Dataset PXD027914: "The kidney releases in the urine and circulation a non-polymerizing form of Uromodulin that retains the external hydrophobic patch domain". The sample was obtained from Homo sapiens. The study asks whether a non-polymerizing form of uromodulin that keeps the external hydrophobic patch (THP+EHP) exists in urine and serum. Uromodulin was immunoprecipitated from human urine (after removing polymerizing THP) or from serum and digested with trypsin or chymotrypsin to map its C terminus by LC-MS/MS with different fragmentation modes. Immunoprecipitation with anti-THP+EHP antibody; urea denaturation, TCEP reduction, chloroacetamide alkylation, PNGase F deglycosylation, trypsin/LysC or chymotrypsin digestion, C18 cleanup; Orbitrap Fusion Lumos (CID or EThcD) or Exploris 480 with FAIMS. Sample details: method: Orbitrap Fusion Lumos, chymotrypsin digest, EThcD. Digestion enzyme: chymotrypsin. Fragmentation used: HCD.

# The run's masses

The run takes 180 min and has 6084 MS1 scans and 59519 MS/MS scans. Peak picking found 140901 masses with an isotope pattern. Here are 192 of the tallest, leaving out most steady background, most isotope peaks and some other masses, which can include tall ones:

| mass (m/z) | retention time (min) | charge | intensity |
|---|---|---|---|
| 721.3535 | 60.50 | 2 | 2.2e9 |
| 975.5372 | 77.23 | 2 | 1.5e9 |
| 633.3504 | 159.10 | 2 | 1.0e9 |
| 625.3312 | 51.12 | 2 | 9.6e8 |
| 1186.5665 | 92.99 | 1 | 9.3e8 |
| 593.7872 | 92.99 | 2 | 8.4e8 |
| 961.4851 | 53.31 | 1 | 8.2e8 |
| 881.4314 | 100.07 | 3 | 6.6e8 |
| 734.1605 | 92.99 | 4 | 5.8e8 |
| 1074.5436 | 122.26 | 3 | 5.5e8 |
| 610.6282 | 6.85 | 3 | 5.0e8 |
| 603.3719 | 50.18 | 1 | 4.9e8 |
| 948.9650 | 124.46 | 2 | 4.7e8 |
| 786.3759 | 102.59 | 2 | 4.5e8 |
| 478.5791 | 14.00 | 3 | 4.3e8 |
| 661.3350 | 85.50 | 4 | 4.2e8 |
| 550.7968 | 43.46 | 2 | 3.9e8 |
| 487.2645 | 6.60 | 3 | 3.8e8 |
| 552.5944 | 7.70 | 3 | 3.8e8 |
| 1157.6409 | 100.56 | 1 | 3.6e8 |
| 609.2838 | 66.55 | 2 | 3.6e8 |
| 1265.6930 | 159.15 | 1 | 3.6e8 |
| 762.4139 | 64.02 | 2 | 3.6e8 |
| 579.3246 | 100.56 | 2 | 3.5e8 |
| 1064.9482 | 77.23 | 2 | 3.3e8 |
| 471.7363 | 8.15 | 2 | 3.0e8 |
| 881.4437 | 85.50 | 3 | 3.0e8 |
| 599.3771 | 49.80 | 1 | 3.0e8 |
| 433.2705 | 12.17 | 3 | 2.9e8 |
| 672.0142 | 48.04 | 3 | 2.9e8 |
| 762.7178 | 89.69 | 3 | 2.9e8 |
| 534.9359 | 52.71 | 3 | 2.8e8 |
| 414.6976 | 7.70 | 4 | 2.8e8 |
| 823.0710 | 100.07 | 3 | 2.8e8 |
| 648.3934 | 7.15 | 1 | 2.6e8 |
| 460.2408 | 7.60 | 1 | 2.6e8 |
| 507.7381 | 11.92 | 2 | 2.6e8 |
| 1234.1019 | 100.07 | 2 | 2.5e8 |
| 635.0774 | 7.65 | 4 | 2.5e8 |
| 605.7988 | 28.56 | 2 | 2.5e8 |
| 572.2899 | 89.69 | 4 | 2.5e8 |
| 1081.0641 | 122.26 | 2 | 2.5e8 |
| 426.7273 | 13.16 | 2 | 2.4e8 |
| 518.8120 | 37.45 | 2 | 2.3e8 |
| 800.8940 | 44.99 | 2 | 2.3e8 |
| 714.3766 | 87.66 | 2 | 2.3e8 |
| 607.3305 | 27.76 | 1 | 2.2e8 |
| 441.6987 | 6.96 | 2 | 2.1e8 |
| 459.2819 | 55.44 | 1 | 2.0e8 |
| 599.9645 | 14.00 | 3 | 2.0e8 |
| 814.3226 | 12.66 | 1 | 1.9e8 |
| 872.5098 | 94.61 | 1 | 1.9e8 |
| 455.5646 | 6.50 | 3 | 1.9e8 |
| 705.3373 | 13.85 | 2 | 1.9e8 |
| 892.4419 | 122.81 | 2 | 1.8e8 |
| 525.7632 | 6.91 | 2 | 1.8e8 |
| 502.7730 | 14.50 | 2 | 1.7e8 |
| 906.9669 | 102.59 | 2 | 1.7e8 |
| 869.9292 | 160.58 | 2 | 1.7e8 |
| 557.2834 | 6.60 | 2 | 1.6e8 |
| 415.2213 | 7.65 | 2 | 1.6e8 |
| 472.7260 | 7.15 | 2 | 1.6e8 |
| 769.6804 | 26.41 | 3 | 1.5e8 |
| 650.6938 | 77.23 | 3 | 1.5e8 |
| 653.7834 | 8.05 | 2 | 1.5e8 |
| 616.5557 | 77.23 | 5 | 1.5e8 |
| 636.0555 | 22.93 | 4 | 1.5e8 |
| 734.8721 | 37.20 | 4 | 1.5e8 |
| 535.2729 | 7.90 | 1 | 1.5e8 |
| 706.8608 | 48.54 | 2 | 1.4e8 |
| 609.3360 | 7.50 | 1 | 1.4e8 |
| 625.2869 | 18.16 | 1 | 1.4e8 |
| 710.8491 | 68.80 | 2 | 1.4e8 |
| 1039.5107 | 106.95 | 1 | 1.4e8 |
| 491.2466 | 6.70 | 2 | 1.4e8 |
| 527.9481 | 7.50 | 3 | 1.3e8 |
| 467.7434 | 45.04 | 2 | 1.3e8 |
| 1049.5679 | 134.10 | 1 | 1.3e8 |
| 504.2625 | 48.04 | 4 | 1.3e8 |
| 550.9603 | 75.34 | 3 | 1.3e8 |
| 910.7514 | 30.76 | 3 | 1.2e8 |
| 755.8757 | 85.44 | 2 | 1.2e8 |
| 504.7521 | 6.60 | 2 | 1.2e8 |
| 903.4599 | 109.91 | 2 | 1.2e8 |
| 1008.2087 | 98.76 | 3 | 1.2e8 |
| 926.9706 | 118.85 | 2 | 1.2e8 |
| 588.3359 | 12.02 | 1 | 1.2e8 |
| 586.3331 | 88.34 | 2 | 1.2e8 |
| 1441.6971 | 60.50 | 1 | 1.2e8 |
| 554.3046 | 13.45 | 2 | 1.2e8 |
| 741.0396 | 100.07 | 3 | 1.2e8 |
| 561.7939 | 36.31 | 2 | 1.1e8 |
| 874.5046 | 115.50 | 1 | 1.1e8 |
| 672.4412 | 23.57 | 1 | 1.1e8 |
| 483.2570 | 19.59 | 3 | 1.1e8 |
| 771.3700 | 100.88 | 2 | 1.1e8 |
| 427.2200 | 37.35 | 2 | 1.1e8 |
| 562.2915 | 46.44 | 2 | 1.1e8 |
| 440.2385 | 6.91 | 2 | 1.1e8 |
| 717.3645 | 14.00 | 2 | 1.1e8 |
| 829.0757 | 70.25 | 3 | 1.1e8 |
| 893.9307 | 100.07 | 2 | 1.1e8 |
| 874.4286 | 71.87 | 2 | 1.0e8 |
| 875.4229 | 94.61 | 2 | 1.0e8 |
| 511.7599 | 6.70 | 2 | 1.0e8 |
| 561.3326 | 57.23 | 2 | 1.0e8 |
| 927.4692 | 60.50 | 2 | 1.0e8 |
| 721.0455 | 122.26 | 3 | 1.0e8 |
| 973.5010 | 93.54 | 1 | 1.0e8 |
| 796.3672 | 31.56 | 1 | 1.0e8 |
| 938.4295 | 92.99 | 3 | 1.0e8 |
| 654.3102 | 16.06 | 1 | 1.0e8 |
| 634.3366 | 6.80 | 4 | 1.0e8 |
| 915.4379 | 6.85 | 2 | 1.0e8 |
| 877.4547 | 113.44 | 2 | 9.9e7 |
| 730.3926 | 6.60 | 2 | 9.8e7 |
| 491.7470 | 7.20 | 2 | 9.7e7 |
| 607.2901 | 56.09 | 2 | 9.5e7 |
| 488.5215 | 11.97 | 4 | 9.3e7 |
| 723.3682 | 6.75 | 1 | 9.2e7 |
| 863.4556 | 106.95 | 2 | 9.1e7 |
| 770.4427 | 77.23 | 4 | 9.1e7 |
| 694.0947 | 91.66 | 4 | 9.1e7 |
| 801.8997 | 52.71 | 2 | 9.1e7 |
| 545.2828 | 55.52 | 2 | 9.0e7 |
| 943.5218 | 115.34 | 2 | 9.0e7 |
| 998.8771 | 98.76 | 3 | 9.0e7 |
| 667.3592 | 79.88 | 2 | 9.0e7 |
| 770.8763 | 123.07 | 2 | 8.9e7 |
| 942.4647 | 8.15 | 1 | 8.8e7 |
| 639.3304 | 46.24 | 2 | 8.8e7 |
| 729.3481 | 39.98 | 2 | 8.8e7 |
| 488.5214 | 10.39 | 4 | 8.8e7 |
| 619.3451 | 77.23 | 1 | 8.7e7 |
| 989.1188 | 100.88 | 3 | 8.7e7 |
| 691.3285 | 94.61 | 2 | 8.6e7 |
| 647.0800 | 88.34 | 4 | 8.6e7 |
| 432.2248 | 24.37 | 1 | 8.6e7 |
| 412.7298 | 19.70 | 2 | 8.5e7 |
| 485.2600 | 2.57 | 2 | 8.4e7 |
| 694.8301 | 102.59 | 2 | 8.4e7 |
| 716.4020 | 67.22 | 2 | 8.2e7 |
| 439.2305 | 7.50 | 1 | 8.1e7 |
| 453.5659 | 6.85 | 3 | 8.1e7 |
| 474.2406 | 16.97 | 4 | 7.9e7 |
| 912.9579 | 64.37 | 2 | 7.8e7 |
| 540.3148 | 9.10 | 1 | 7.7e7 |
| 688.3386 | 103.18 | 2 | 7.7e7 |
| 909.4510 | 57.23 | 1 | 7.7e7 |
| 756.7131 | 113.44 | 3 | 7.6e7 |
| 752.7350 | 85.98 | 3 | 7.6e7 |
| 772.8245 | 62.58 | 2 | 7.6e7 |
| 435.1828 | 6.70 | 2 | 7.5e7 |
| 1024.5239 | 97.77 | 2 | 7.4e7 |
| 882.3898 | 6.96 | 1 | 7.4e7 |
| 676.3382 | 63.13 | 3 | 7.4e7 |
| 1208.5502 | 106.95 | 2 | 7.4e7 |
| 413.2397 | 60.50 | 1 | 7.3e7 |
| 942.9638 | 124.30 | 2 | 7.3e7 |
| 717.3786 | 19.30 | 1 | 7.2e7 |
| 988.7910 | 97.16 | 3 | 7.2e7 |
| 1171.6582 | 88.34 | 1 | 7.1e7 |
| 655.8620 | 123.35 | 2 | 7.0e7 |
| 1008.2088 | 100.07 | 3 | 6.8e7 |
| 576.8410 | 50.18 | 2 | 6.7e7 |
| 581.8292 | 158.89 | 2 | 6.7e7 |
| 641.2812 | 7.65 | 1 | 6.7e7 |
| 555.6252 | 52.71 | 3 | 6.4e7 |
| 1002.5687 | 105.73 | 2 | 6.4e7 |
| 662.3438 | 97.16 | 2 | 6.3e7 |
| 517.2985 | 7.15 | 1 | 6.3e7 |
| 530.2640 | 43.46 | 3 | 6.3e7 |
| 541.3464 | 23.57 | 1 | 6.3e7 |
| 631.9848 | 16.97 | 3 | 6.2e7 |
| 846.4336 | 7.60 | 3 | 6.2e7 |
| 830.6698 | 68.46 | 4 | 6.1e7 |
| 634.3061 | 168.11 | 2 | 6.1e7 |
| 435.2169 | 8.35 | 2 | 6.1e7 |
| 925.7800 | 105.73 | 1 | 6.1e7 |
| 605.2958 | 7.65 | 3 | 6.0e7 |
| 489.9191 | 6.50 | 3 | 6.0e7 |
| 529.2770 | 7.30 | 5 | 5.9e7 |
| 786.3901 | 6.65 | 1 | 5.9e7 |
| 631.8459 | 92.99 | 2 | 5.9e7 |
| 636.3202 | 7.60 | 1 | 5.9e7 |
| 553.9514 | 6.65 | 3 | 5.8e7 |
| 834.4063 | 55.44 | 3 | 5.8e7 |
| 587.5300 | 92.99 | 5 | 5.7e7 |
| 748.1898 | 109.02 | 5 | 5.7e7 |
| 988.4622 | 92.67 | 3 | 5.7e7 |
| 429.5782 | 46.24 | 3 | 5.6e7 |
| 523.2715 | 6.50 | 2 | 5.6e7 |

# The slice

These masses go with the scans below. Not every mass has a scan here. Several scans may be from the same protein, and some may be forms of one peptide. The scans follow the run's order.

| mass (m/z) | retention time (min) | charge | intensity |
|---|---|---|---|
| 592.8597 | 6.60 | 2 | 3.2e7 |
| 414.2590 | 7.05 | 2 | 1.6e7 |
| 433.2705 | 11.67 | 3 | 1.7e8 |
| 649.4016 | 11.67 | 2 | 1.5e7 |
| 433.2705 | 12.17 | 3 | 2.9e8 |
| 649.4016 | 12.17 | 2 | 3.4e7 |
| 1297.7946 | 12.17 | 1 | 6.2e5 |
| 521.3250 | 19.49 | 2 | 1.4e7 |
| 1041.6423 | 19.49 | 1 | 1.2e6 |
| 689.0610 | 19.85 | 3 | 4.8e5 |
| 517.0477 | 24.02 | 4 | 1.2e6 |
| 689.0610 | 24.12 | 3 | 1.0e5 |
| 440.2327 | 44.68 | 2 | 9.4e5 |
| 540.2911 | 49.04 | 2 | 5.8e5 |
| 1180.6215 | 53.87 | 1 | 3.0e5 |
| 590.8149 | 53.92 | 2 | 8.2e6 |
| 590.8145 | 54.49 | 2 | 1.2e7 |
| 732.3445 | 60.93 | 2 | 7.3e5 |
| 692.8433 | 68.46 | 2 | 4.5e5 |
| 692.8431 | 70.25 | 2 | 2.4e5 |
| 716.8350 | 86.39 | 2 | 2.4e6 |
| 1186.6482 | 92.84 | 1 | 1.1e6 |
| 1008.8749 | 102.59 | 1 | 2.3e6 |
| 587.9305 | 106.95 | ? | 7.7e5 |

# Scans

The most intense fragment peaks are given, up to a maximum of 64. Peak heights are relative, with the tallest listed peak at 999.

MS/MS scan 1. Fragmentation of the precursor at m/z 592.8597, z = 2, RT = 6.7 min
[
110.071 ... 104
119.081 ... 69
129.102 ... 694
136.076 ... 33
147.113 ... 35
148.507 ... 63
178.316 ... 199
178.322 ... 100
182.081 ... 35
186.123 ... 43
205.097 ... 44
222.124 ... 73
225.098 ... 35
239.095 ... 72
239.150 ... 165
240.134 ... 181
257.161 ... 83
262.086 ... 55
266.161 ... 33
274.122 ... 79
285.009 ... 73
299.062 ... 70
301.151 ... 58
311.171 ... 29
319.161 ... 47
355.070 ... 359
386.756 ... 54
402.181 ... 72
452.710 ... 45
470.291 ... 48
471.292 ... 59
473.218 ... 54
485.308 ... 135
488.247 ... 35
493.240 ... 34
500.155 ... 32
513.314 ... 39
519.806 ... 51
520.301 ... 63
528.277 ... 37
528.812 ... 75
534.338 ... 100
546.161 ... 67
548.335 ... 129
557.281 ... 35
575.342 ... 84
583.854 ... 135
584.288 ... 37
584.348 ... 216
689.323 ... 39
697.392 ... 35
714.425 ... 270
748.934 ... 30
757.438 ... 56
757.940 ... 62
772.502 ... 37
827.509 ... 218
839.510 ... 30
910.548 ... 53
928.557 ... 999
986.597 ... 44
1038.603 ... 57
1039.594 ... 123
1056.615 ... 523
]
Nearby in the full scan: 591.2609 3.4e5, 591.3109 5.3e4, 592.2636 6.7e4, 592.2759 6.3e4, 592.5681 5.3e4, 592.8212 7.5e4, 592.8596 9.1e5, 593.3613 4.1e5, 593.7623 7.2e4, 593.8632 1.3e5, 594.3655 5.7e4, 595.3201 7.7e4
Annotation: y9 at 928.557; y10 at 1056.615; b6 at 714.425; y8 at 827.509; parent-17^2 at 584.348; b2-17 at 240.134; b2-18 at 239.150; parent-18^2 at 583.854; b10^2 at 548.335; y10-17 at 1039.594; b2 at 257.161; y10^2 at 528.812; y10-17^2 at 520.301; b4 at 471.292; y10-18 at 1038.603; y9-18 at 910.548; y10-18^2 at 519.806; b8^2 at 470.291; internal KG at 186.123; b6-17 at 697.392
Sequence: KQTISRPKGVA
Conf.: 99%
Other candidates: none close
Protein: Immunoglobulin heavy constant mu (IGHM, P01871) (or a close relative)

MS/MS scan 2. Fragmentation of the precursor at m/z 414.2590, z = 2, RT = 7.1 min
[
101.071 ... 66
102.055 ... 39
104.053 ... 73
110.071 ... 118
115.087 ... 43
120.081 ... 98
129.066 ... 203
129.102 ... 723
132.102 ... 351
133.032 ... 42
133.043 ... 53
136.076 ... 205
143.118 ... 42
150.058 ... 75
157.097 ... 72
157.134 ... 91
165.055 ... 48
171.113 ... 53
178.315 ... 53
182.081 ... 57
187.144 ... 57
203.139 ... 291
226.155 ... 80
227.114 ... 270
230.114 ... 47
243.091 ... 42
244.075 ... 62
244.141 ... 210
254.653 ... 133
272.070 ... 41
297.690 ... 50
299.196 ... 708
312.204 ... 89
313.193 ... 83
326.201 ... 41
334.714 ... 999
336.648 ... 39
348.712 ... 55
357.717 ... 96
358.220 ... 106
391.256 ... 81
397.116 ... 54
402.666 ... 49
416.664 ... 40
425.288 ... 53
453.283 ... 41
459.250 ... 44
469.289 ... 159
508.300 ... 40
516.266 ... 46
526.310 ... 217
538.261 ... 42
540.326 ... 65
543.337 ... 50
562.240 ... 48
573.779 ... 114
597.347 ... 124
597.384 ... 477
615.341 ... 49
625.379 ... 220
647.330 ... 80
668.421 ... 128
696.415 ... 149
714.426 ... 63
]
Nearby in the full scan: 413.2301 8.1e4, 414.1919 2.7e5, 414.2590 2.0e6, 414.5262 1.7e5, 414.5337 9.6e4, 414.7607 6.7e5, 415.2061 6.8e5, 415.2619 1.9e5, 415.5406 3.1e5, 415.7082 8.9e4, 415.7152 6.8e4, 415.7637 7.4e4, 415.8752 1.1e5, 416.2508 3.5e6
Annotation: a6 at 597.384; y1 at 132.102; y2 at 203.139; b2-17 at 227.114; b6 at 625.379; b5 at 526.310; b2 at 244.141; b4 at 469.289; b7 at 696.415; b5-18^2 at 254.653; a7 at 668.421; b6^2 at 313.193; b7^2 at 348.712; internal PKGVA at 453.283; b5-18 at 508.300
Sequence: SRPKGVAL
Conf.: 99%
Other candidates: none close
Protein: Immunoglobulin heavy constant mu (IGHM, P01871) (or a close relative)

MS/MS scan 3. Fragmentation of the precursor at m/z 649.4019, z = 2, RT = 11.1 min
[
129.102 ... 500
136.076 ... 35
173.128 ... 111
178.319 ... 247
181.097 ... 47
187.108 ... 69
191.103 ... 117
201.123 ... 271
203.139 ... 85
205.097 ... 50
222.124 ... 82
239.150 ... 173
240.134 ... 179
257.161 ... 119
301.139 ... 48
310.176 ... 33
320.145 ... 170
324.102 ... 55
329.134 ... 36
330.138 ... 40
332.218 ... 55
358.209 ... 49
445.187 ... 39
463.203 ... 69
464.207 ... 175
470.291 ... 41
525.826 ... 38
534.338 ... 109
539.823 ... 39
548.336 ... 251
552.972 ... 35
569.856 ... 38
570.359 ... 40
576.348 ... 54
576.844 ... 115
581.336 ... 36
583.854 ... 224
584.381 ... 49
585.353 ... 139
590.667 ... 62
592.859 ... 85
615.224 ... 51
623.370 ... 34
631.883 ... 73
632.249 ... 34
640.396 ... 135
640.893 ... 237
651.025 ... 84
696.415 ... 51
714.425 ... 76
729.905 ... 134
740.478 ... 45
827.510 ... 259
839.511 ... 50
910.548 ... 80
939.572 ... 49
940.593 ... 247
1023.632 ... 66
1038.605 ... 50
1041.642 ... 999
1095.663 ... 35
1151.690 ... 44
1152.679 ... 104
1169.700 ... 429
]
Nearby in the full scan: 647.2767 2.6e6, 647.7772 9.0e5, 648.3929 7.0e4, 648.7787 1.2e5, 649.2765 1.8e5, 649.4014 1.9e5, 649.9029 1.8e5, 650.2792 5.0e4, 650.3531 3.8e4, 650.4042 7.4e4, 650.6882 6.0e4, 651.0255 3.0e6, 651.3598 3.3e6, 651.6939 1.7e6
Relative to scan 1, the neutral mass is about 113.08 Da heavier. Recurring here: that scan's b2, b6, b8^2 and b10^2. Moved by the same mass, divided by the ion's charge: that scan's y8 to 940.593 (y9 here), y9 to 1041.642 (y10 here), y10 to 1169.700 (y11 here), y10^2 to 585.353 (y11^2 here).
Annotation: y10 at 1041.642; y11 at 1169.700; internal IS at 201.123; y8 at 827.510; b10^2 at 548.336; y9 at 940.593; parent-17^2 at 640.893; b11^2 at 583.854; b2-17 at 240.134; b2-18 at 239.150; y11^2 at 585.353; parent-18^2 at 640.396; b2 at 257.161; y11-17^2 at 576.844; internal IS-28 at 173.128; y11-17 at 1152.679; y2 at 203.139; b6 at 714.425; y10-18 at 1023.632; y11-18^2 at 576.348; b6-18 at 696.415; b8 at 939.572; b3 at 358.209; y6 at 584.381; y7 at 740.478; y11-18 at 1151.690; b8^2 at 470.291; b10-17^2 at 539.823; b10 at 1095.663
Sequence: KQTISRPKGVAL
Conf.: 99%
Other candidates: none close
Protein: Immunoglobulin heavy constant mu (IGHM, P01871) (or a close relative)

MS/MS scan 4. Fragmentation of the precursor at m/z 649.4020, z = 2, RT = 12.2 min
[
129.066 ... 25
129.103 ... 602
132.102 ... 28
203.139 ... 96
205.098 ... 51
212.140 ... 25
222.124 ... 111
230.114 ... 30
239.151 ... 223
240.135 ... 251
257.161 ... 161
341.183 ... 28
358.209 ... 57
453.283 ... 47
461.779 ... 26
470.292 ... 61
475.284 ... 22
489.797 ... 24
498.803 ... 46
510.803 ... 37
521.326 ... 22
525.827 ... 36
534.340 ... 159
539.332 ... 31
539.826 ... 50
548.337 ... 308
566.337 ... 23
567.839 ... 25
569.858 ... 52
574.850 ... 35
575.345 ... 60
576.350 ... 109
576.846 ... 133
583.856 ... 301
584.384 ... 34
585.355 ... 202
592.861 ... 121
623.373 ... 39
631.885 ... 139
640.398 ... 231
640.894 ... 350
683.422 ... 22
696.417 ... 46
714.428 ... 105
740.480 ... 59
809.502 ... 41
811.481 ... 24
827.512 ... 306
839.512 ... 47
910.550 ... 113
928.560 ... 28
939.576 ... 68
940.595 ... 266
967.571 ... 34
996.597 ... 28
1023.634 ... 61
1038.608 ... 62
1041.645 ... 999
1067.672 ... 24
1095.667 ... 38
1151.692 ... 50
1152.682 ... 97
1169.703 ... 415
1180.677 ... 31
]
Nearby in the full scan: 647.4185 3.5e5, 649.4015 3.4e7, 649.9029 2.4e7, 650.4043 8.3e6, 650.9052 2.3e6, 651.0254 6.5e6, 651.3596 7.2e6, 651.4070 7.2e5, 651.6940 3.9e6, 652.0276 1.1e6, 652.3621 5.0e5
The same precursor as scan 3. The peaks in common include that scan's y2, y6, y7, y8, y9, y10, y11 and y11^2.
Annotation: y10 at 1041.645; y11 at 1169.703; parent-17^2 at 640.894; b10^2 at 548.337; y8 at 827.512; b11^2 at 583.856; y9 at 940.595; b2-17 at 240.135; parent-18^2 at 640.398; b2-18 at 239.151; y11^2 at 585.355; b2 at 257.161; y11-17^2 at 576.846; y11-18^2 at 576.350; b6 at 714.428; y11-17 at 1152.682; y2 at 203.139; b8 at 939.576; b8^2 at 470.292; y10-18 at 1023.634; b11-17^2 at 575.345; y7 at 740.480; b3 at 358.209; b10-17^2 at 539.826; y11-18 at 1151.692; b4-18 at 453.283; b6-18 at 696.417; b9^2 at 498.803; y8-18 at 809.502; b10 at 1095.667; b11-18^2 at 574.850; y6 at 584.384; b10-18^2 at 539.332; internal QT at 230.114; y1 at 132.102; b3-17 at 341.183; b9 at 996.597; b8-17^2 at 461.779; b9-18^2 at 489.797; b7 at 811.481; a10 at 1067.672; y10^2 at 521.326
Sequence: KQTISRPKGVAL
Conf.: 99%
Other candidates: none close
Protein: Immunoglobulin heavy constant mu (IGHM, P01871) (or a close relative)

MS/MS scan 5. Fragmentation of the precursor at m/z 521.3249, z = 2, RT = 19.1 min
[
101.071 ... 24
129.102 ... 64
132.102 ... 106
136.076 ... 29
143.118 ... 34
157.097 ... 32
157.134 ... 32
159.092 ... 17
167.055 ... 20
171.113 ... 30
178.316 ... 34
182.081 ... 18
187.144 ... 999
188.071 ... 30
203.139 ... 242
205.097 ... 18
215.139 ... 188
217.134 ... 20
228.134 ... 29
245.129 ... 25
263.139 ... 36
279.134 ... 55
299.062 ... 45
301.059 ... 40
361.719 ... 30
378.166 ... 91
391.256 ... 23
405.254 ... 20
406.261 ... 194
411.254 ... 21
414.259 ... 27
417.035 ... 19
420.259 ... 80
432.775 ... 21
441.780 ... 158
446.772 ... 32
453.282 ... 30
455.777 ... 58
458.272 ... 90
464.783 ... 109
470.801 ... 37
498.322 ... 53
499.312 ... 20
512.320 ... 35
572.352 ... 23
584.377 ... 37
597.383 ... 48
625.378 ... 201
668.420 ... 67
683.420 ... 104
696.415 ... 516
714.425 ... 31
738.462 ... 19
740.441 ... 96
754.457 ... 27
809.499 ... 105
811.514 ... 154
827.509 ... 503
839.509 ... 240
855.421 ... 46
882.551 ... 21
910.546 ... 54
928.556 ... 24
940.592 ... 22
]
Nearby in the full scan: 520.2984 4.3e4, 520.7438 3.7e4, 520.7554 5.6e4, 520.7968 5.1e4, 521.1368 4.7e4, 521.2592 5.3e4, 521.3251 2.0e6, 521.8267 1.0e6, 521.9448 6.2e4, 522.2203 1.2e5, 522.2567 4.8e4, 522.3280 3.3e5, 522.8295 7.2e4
Compared with scan 2, the neutral mass is about 214.13 Da heavier. The peaks in common include scan 2's y1 and y2. Shifted by that mass, divided by the ion's charge: scan 2's b2 to 458.272 (b4 here), b4 to 683.420 (b6 here), b5 to 740.441 (b7 here), b6 to 839.509 (b8 here), b6^2 to 420.259 (b8^2 here).
Annotation: a2 at 187.144; y8 at 827.509; y2 at 203.139; b8 at 839.509; b2 at 215.139; a8 at 811.514; y1 at 132.102; y8-18 at 809.499; b6 at 683.420; b7 at 740.441; b4 at 458.272; b8^2 at 420.259; internal GV-28 at 129.102; b9^2 at 455.777; b9 at 910.546; y6 at 584.377; y9^2 at 470.801; parent-18^2 at 512.320; internal VA-28 at 143.118; b9-18^2 at 446.772; internal GV at 157.097; internal PKGVA at 453.282; internal VA at 171.113; b7-18^2 at 361.719; internal GVA at 228.134; y8^2 at 414.259; y9 at 940.592; a9 at 882.551; b8-18^2 at 411.254; y8-18^2 at 405.254
Sequence: TISRPKGVAL
Conf.: 99%
Other candidates: none close
Protein: Immunoglobulin heavy constant mu (IGHM, P01871) (or a close relative)

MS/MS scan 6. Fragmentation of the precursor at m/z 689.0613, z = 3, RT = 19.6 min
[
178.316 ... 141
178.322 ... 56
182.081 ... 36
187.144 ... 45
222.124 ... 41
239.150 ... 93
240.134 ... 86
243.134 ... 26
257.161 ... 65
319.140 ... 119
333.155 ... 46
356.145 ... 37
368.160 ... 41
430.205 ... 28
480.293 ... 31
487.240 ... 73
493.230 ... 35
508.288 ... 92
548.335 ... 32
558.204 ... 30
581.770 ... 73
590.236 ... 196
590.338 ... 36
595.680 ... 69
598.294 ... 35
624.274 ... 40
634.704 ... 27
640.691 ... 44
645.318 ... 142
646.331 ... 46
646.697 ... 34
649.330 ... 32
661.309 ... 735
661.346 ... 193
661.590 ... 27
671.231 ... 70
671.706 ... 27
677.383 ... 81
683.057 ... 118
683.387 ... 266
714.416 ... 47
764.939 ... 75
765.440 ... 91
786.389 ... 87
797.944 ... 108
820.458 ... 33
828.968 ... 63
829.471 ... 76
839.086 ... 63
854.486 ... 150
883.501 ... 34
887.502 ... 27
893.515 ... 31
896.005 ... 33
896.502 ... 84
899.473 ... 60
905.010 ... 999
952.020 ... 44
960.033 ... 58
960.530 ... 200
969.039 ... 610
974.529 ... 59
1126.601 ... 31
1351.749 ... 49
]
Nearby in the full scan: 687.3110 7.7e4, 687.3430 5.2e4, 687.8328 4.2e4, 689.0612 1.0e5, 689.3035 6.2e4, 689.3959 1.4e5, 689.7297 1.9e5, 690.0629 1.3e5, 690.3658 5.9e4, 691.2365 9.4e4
Against scan 4, this peptide measures about 767.37 Da heavier. Shared peaks include scan 4's b2 and b10^2. Moved by the same mass, divided by the ion's charge: scan 4's y1 to 899.473 (y7 here), y6 to 1351.749 (y12 here), y10^2 to 905.010 (y16^2 here), y11^2 to 969.039 (y17^2 here).
Annotation: y16^2 at 905.010; y17^2 at 969.039; parent-17^3 at 683.387; y17-17^2 at 960.530; y15^2 at 854.486; parent-18^3 at 683.057; y14^2 at 797.944; b2-18 at 239.150; y6 at 786.389; b2-17 at 240.134; y16-17^2 at 896.502; b2 at 257.161; y7 at 899.473; y17-18^2 at 960.033; y12 at 1351.749; y1 at 182.081; y4 at 493.230; y16-18^2 at 896.005; b10^2 at 548.335; y5 at 649.330; y10 at 1126.601
Sequence: KQTISRPKGVALHRPDVY
Conf.: 99%
Other candidates: none close
Protein: Immunoglobulin heavy constant mu (IGHM, P01871) (or a close relative)

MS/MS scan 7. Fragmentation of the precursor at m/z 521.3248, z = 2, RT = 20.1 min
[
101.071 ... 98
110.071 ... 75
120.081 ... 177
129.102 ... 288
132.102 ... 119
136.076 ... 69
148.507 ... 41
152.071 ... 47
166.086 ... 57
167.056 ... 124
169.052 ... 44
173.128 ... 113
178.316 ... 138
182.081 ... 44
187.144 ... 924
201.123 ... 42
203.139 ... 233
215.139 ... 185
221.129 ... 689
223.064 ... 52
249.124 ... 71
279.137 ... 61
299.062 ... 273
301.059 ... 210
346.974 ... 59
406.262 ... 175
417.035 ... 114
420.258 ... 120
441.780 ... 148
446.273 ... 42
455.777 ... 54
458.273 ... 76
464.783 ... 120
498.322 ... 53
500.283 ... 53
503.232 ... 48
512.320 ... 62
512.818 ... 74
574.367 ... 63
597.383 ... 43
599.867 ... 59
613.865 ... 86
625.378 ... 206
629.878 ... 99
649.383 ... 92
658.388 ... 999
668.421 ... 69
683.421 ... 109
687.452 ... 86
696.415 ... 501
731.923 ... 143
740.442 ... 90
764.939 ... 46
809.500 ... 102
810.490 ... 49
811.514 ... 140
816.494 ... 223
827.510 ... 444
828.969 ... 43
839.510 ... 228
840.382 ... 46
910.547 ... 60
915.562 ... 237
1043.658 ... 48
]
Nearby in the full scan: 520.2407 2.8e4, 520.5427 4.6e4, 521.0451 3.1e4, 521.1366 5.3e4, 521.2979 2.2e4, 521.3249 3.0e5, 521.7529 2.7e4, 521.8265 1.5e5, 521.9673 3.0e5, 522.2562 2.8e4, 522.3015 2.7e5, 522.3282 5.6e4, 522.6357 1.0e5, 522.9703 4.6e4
The same precursor as scan 5. Recurring here: that scan's b7, b8, b8^2, b9, b9^2, y1, y2 and y8.
Annotation: a2 at 187.144; y8 at 827.510; y2 at 203.139; b8 at 839.510; b2 at 215.139; a8 at 811.514; b8^2 at 420.258; y1 at 132.102; b6 at 683.421; y8-18 at 809.500; b7 at 740.442; b4 at 458.273; parent-18^2 isotope at 512.818; parent-18^2 at 512.320; b9 at 910.547; b9^2 at 455.777; y8-17 at 810.490
Sequence: TISRPKGVAL
Conf.: 99%
Other candidates: none close
Protein: Immunoglobulin heavy constant mu (IGHM, P01871) (or a close relative)

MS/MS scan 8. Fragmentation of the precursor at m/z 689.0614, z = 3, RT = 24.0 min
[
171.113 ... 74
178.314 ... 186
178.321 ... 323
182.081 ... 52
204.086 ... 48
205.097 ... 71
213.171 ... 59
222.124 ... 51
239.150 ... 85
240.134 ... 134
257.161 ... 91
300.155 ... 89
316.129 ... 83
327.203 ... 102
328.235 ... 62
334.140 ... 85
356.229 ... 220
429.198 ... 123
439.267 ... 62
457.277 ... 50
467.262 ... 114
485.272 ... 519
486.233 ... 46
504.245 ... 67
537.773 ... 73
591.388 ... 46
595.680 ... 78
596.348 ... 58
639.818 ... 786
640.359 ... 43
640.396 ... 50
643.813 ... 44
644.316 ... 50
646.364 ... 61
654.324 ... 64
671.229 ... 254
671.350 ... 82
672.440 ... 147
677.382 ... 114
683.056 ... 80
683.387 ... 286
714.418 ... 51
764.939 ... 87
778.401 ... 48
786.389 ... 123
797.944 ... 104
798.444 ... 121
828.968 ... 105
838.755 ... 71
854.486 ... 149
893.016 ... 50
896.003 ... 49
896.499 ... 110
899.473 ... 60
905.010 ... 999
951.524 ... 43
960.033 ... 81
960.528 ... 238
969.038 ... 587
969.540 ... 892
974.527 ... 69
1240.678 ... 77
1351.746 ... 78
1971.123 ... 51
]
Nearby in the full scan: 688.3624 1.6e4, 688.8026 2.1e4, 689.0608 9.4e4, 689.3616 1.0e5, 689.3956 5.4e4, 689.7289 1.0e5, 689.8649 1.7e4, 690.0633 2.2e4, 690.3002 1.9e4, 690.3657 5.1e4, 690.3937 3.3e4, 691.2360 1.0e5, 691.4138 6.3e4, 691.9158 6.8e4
The same precursor as scan 6, but 4 min later. Recurring here: scan 6's y1, y6, y7, y12, y14^2, y15^2, y16^2 and y17^2.
Annotation: y16^2 at 905.010; y17^2 isotope at 969.540; y17^2 at 969.038; parent-17^3 at 683.387; y17-17^2 at 960.528; internal KGVA at 356.229; y15^2 at 854.486; b2-17 at 240.134; y6 at 786.389; y14^2 isotope at 798.444; y16-17^2 at 896.499; y14^2 at 797.944; b2 at 257.161; b2-18 at 239.150; y17-18^2 at 960.033; parent-18^3 at 683.056; y12 at 1351.746; y17^3 at 646.364; y7 at 899.473; y1 at 182.081; b12^2 at 640.396; b16^2 at 893.016; y16-18^2 at 896.003
Sequence: KQTISRPKGVALHRPDVY
Conf.: 99%
Other candidates: none close
Protein: Immunoglobulin heavy constant mu (IGHM, P01871) (or a close relative)

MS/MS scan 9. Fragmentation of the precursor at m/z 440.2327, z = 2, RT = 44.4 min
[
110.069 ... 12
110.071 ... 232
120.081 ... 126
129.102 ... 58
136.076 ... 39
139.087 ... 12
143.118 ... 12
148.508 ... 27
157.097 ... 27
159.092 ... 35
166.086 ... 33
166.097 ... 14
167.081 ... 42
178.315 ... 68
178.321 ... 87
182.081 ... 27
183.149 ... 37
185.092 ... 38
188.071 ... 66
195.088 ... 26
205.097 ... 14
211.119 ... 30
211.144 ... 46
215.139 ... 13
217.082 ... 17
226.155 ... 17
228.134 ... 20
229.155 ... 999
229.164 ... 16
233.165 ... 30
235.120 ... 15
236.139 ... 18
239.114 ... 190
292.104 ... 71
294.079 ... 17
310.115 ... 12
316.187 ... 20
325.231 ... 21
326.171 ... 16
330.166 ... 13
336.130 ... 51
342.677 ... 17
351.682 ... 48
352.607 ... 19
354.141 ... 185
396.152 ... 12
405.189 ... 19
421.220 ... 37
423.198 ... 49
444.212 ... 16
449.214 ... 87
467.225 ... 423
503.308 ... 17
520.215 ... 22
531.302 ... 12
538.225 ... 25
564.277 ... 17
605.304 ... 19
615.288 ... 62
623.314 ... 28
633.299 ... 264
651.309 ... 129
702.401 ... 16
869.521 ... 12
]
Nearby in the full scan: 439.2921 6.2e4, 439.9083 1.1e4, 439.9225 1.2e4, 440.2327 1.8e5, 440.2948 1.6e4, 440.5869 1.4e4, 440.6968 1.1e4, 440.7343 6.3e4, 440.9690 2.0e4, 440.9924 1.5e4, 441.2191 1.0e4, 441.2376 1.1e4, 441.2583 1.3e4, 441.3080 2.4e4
Annotation: y2 at 229.155; b4 at 467.225; b6-18 at 633.299; immonium H at 110.071; b2 at 239.114; b3 at 354.141; b6 at 651.309; b4-18 at 449.214; b3-18 at 336.130; y2-18 at 211.144; internal PS-18 at 167.081; internal PS at 185.092; a2 at 211.119; a6 at 623.314; internal PS-28 at 157.097; y3 at 316.187; internal TD at 217.082; b5 at 564.277; internal DLP at 326.171; internal TDL at 330.166
Sequence: HTDLPSPL
Conf.: 99%
Other candidates: none close
Protein: Immunoglobulin heavy constant mu (IGHM, P01871) (or a close relative)

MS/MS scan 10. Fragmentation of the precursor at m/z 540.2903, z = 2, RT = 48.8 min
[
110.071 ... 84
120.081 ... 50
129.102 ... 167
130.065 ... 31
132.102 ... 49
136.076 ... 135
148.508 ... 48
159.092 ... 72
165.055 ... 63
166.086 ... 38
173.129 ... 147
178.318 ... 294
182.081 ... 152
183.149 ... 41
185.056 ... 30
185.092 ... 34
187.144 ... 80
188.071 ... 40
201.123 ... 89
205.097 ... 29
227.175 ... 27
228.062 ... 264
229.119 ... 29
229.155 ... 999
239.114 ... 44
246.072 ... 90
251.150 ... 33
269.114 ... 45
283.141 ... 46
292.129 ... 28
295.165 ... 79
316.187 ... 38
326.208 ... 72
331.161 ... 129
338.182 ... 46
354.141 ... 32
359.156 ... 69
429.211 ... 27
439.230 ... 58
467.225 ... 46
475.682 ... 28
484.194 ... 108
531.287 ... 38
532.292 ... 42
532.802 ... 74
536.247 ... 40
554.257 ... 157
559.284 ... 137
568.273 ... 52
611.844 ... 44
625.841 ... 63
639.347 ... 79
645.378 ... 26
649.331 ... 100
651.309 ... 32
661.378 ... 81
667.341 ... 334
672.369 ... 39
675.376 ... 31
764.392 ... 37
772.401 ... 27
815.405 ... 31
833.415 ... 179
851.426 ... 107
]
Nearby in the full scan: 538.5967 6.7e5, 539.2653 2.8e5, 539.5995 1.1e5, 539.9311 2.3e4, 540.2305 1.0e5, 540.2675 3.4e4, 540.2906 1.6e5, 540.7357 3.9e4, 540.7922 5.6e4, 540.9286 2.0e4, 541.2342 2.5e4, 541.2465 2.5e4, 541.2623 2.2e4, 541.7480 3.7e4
Relative to scan 9, this peptide measures about 200.12 Da heavier. The peaks in common include scan 9's y2 and y3. Shifted by that mass: that scan's b2 to 439.230 (b4 here), b3 to 554.257 (b5 here), b4 to 667.341 (b6 here), b5 to 764.392 (b7 here), b6 to 851.426 (b8 here).
Annotation: y2 at 229.155; b6 at 667.341; b8-18 at 833.415; b5 at 554.257; a2 at 173.129; b8 at 851.426; b6-18 at 649.331; b2 at 201.123; immonium H at 110.071; a6 at 639.347; b4 at 439.230; y1 at 132.102; internal HTDL at 467.225; b3 at 338.182; internal TH at 239.114; b5-18 at 536.247; parent-18^2 at 531.287; y3 at 316.187; b7 at 764.392; internal PS at 185.092; internal HTD at 354.141; internal DL at 229.119
Sequence: VTHTDLPSPL
Conf.: 99%
Other candidates: none close
Protein: Immunoglobulin heavy constant mu (IGHM, P01871) (or a close relative)

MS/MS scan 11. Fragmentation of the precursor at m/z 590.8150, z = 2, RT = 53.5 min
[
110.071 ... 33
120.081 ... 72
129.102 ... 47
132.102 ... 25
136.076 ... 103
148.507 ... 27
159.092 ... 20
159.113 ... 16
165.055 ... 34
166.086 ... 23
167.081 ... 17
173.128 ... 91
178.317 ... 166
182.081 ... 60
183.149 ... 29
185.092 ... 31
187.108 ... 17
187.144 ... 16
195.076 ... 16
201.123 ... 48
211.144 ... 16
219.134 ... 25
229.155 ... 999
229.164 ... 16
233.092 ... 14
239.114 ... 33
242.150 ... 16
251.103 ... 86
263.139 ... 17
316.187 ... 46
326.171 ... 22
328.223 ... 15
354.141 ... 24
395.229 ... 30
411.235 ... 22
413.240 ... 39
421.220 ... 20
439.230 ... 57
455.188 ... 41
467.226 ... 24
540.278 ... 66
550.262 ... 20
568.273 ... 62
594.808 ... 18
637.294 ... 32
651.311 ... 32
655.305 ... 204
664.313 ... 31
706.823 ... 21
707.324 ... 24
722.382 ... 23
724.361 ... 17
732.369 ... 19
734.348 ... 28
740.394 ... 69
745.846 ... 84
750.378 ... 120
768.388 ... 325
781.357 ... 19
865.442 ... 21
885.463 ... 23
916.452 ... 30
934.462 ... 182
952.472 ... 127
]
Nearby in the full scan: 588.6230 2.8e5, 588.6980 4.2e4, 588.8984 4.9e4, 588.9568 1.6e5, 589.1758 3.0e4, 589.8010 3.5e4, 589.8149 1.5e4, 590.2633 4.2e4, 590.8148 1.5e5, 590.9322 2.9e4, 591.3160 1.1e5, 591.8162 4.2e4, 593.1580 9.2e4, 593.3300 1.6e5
Against scan 10, the neutral mass is about 101.05 Da heavier. The peaks in common include that scan's y1, y2 and y3. Shifted by that mass: that scan's b3 to 439.230 (b4 here), b4 to 540.278 (b5 here), b5 to 655.305 (b6 here), b6 to 768.388 (b7 here), b7 to 865.442 (b8 here).
Annotation: y2 at 229.155; b7 at 768.388; b6 at 655.305; b9-18 at 934.462; b9 at 952.472; b7-18 at 750.378; a2 at 173.128; a7 at 740.394; b5 at 540.278; b4 at 439.230; b2 at 201.123; y3 at 316.187; internal THTD at 455.188; y4 at 413.240; immonium H at 110.071; internal TH at 239.114; b6-18 at 637.294; internal PS at 185.092; y4-18 at 395.229; y1 at 132.102; internal HTDL at 467.226; internal HTD at 354.141; a4 at 411.235; internal DLP at 326.171; b8 at 865.442; b4-18 at 421.220; internal PS-18 at 167.081; y2-18 at 211.144
Sequence: TVTHTDLPSPL
Conf.: 99%
Other candidates: none close
Protein: Immunoglobulin heavy constant mu (IGHM, P01871) (or a close relative)

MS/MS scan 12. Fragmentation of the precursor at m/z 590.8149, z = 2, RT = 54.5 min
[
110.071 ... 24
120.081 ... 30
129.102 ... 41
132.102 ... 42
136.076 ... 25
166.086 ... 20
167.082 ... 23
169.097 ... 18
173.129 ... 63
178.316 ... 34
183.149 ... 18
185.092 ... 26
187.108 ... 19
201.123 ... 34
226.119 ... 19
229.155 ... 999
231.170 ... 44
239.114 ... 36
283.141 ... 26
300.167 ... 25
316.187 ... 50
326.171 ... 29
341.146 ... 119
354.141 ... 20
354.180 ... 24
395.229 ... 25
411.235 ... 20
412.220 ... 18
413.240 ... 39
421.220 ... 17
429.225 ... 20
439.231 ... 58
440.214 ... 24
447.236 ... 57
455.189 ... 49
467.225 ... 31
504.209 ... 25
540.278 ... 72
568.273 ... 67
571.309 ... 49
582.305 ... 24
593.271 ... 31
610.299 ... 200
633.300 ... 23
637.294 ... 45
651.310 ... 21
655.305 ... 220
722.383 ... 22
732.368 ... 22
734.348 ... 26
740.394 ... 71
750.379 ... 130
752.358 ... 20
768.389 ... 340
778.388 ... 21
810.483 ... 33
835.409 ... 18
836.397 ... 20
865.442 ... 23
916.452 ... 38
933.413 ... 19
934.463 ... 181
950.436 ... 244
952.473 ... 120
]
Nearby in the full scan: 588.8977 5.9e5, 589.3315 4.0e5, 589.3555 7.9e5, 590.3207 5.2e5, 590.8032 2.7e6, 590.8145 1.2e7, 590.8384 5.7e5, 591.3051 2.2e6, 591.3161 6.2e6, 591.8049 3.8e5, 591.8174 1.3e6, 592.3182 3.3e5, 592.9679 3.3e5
The same precursor as scan 11. Shared peaks include scan 11's b6, b7, b8, b9, y1, y2, y3 and y4.
Annotation: y2 at 229.155; b7 at 768.389; b6 at 655.305; b9-18 at 934.463; b7-18 at 750.379; b9 at 952.473; b5 at 540.278; a7 at 740.394; a2 at 173.129; b4 at 439.231; y3 at 316.187; internal THTD at 455.189; b6-18 at 637.294; y1 at 132.102; y4 at 413.240; internal TH at 239.114; b2 at 201.123; internal HTDL at 467.225; internal DLP at 326.171; internal PS at 185.092; y4-18 at 395.229; immonium H at 110.071; parent-17^2 at 582.305; b8 at 865.442; internal PS-18 at 167.082; a4 at 411.235; internal HTD at 354.141; b4-18 at 421.220
Sequence: TVTHTDLPSPL
Conf.: 99%
Other candidates: none close
Protein: Immunoglobulin heavy constant mu (IGHM, P01871) (or a close relative)

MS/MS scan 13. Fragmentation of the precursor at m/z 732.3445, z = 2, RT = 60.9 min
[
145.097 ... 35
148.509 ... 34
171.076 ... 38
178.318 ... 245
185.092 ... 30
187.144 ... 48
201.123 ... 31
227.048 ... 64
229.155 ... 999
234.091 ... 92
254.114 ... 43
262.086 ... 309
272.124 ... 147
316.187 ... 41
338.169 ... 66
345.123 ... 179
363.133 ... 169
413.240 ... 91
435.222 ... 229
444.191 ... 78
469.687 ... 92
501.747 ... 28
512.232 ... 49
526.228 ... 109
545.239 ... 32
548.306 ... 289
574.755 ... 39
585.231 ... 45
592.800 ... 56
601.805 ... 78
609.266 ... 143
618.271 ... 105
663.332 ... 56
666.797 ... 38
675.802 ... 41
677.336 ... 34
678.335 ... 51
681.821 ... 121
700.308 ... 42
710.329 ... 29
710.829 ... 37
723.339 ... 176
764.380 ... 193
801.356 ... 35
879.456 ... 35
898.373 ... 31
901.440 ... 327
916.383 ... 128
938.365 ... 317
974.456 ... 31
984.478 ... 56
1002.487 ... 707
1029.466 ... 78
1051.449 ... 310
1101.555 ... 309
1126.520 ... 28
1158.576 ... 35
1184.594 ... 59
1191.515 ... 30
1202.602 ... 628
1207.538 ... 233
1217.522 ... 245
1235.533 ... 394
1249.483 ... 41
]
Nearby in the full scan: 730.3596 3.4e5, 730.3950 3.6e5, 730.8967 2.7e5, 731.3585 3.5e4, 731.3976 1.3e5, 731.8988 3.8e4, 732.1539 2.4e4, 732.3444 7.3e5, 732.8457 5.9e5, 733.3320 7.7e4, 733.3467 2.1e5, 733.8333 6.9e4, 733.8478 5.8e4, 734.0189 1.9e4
Against scan 11, this peptide measures about 283.06 Da heavier. Shared peaks include that scan's y2, y3 and y4. Shifted by that mass: that scan's b6 to 938.365 (b8 here), b7 to 1051.449 (b9 here), b9 to 1235.533 (b11 here).
Annotation: y2 at 229.155; y9 at 1002.487; y11 at 1202.602; b11 at 1235.533; y8 at 901.440; b8 at 938.365; b9 at 1051.449; b2 at 262.086; y10 at 1101.555; b11-18 at 1217.522; a11 at 1207.538; y7 at 764.380; b3-18 at 345.123; parent-18^2 at 723.339; b3 at 363.133; b11-18^2 at 609.266; y12^2 at 681.821; b9^2 at 526.228; b11^2 at 618.271; a2 at 234.091; b8^2 at 469.687; y4 at 413.240; b4-18 at 444.191; y11^2 at 601.805; y11-18 at 1184.594; y11-18^2 at 592.800; y9-18 at 984.478; y6 at 663.332; b6 at 700.308; y3 at 316.187; b10^2 at 574.755; b12^2 at 666.797; b7 at 801.356; b5-18 at 545.239; internal TV at 201.123; internal PS at 185.092; y9^2 at 501.747
Sequence: TC(+57.02)TVTHTDLPSPL and a sodium ion in place of a proton (+21.982 Da), position not fixed by the fragments
Conf.: 90%
Other candidates: none close
Protein: Immunoglobulin heavy constant mu (IGHM, P01871) (or a close relative)

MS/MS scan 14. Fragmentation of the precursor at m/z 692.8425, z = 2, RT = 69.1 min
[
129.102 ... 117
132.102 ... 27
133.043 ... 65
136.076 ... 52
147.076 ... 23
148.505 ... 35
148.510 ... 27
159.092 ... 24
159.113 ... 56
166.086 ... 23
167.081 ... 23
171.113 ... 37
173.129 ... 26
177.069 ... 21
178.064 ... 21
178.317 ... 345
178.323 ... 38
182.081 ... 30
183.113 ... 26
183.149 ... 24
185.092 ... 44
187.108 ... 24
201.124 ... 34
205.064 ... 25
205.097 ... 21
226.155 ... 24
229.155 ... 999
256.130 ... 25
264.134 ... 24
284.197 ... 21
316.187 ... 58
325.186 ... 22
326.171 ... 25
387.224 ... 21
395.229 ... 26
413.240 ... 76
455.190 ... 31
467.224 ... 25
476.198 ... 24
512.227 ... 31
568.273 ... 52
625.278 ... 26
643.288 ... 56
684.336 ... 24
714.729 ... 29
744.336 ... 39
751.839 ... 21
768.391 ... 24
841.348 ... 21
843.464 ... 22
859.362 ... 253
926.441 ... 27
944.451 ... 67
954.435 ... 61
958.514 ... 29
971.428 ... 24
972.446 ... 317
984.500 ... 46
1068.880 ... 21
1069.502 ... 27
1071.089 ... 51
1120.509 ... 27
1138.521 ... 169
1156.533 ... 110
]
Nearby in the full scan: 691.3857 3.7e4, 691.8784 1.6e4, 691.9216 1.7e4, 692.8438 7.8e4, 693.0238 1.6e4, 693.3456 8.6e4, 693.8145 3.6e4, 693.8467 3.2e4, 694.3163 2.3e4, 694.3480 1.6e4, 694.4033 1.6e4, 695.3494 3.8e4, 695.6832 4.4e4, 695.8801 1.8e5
Against scan 13, this peptide measures about 79.00 Da lighter. The peaks in common include that scan's y2, y3 and y4. Moved by the same mass: that scan's b8 to 859.362, b9 to 972.446, b11 to 1156.533.
Annotation: y2 at 229.155; b9 at 972.446; b8 at 859.362; b11-18 at 1138.521; b11 at 1156.533; y4 at 413.240; a9 at 944.451; b9-18 at 954.435; y3 at 316.187; b6 at 643.288; internal PS at 185.092; b7 at 744.336; internal TV at 201.124; internal THTD at 455.190; b10 at 1069.502; y1 at 132.102; y4-18 at 395.229; b6-18 at 625.278; internal TV-28 at 173.129; internal TV-18 at 183.113; internal HTDL at 467.224; internal DLP at 326.171; b2 at 205.064; parent-17^2 at 684.336; internal PS-18 at 167.081; b8-18 at 841.348; a2 at 177.069
Sequence: TCTVTHTDLPSPL
Conf.: 99%
Other candidates: none close
Protein: Immunoglobulin heavy constant mu (IGHM, P01871) (or a close relative)

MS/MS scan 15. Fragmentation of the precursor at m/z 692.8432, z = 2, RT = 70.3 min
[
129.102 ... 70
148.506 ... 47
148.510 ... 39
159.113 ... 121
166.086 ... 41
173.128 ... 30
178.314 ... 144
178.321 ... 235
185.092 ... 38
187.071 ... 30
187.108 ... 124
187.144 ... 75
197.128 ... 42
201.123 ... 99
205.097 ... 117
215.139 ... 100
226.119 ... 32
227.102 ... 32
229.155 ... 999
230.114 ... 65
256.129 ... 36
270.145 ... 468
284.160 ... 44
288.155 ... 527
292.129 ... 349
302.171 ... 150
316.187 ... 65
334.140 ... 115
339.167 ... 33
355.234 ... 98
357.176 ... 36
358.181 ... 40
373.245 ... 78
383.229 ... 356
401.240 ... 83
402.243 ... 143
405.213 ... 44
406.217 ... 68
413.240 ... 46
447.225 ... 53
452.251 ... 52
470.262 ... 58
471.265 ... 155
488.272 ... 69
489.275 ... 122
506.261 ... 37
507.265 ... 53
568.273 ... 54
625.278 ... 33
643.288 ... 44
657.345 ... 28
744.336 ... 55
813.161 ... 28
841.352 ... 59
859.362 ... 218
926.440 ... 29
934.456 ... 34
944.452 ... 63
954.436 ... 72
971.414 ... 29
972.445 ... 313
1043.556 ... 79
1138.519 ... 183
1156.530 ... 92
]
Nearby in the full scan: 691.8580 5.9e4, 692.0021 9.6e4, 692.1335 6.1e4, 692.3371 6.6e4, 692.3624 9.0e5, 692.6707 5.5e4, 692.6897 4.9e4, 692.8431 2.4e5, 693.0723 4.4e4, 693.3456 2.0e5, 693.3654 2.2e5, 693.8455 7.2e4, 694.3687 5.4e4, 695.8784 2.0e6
The same precursor as scan 14. Shared peaks include scan 14's b6, b7, b8, b9, b11, y2, y3 and y4.
Annotation: y2 at 229.155; b9 at 972.445; b8 at 859.362; b11-18 at 1138.519; internal TVT at 302.171; b11 at 1156.530; b9-18 at 954.436; y3 at 316.187; a9 at 944.452; b8-18 at 841.352; b7 at 744.336; y4 at 413.240; b6 at 643.288; internal TVT-18 at 284.160; b6-18 at 625.278
Sequence: TCTVTHTDLPSPL
Conf.: 98%
Other candidates: none close
Protein: Immunoglobulin heavy constant mu (IGHM, P01871) (or a close relative)

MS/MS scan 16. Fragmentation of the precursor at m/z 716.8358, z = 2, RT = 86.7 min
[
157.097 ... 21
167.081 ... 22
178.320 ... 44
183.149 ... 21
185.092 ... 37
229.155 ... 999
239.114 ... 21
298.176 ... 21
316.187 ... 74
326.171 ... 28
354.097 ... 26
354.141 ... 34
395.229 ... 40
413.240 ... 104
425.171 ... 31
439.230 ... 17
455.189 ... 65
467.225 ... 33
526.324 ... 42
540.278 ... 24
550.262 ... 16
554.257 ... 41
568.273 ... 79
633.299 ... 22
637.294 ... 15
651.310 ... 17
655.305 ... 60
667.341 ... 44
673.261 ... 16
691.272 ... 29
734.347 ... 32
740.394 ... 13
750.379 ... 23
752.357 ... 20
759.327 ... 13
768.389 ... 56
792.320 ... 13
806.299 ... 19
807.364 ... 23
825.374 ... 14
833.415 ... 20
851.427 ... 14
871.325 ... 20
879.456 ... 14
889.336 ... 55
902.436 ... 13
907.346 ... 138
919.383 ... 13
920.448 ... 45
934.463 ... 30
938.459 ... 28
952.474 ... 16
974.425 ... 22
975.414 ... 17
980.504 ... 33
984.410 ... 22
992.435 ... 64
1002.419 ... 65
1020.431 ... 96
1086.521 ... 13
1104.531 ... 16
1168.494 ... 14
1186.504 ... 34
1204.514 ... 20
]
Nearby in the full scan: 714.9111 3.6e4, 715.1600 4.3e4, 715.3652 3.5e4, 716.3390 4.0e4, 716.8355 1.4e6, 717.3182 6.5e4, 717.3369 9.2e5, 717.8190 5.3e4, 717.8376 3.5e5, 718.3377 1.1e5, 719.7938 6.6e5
Against scan 15, this peptide measures about 47.99 Da heavier. Shared peaks include scan 15's y2, y3 and y4. Moved by the same mass: that scan's b6 to 691.272, b7 to 792.320, b8 to 907.346, b9 to 1020.431, b11 to 1204.514.
Annotation: y2 at 229.155; b8 at 907.346; y4 at 413.240; b9 at 1020.431; y3 at 316.187; b9-18 at 1002.419; internal THTD at 455.189; a9 at 992.435; b8-18 at 889.336; y5 at 526.324; y4-18 at 395.229; internal PS at 185.092; internal HTD at 354.141; b11-18 at 1186.504; internal HTDL at 467.225; y9 at 980.504; b6 at 691.272; internal DLP at 326.171; b3 at 354.097; internal PS-18 at 167.081; y3-18 at 298.176; internal PS-28 at 157.097; internal TH at 239.114; b11 at 1204.514; internal TVTH at 439.230; b6-18 at 673.261; y8 at 879.456; b7 at 792.320
Sequence: TC(+47.98)TVTHTDLPSPL
Conf.: 85%
Other candidates: none close
Protein: Immunoglobulin heavy constant mu (IGHM, P01871) (or a close relative)

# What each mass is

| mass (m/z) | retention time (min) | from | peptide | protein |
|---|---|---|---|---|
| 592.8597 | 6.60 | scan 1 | KQTISRPKGVA | IGHM (or a close relative) |
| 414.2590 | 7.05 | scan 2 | SRPKGVAL | IGHM (or a close relative) |
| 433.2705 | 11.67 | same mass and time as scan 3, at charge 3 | KQTISRPKGVAL | IGHM (or a close relative) |
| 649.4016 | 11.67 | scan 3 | KQTISRPKGVAL | IGHM (or a close relative) |
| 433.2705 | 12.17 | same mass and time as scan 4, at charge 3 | KQTISRPKGVAL | IGHM (or a close relative) |
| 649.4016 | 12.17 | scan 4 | KQTISRPKGVAL | IGHM (or a close relative) |
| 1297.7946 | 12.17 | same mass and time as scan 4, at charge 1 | KQTISRPKGVAL | IGHM (or a close relative) |
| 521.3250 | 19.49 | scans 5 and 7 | TISRPKGVAL | IGHM (or a close relative) |
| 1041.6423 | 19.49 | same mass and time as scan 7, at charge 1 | TISRPKGVAL | IGHM (or a close relative) |
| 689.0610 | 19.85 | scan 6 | KQTISRPKGVALHRPDVY | IGHM (or a close relative) |
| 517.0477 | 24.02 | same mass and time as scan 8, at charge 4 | KQTISRPKGVALHRPDVY | IGHM (or a close relative) |
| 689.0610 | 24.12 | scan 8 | KQTISRPKGVALHRPDVY | IGHM (or a close relative) |
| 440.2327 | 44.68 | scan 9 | HTDLPSPL | IGHM (or a close relative) |
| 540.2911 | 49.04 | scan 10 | VTHTDLPSPL | IGHM (or a close relative) |
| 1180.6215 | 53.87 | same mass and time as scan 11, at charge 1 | TVTHTDLPSPL | IGHM (or a close relative) |
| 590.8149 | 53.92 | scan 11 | TVTHTDLPSPL | IGHM (or a close relative) |
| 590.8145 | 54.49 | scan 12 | TVTHTDLPSPL | IGHM (or a close relative) |
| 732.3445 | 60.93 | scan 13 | TC(+57.02)TVTHTDLPSPL, carrying a sodium ion in place of a proton (+21.982 Da) at an undetermined site | IGHM (or a close relative) |
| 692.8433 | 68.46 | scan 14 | TCTVTHTDLPSPL | IGHM (or a close relative) |
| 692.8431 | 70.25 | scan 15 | TCTVTHTDLPSPL | IGHM (or a close relative) |
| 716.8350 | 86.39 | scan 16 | TC(+47.98)TVTHTDLPSPL | IGHM (or a close relative) |
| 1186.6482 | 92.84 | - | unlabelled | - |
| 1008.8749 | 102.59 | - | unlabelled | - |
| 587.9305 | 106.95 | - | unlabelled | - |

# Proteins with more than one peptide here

- Scans 1, 2, 3, 4, 5, 6, 7, 8, 9, 10, 11, 12, 13, 14, 15 and 16: 9 peptides of Immunoglobulin heavy constant mu (IGHM, P01871). These scans cover residues 302-332 of its 474 residues. Each could also come from a close relative.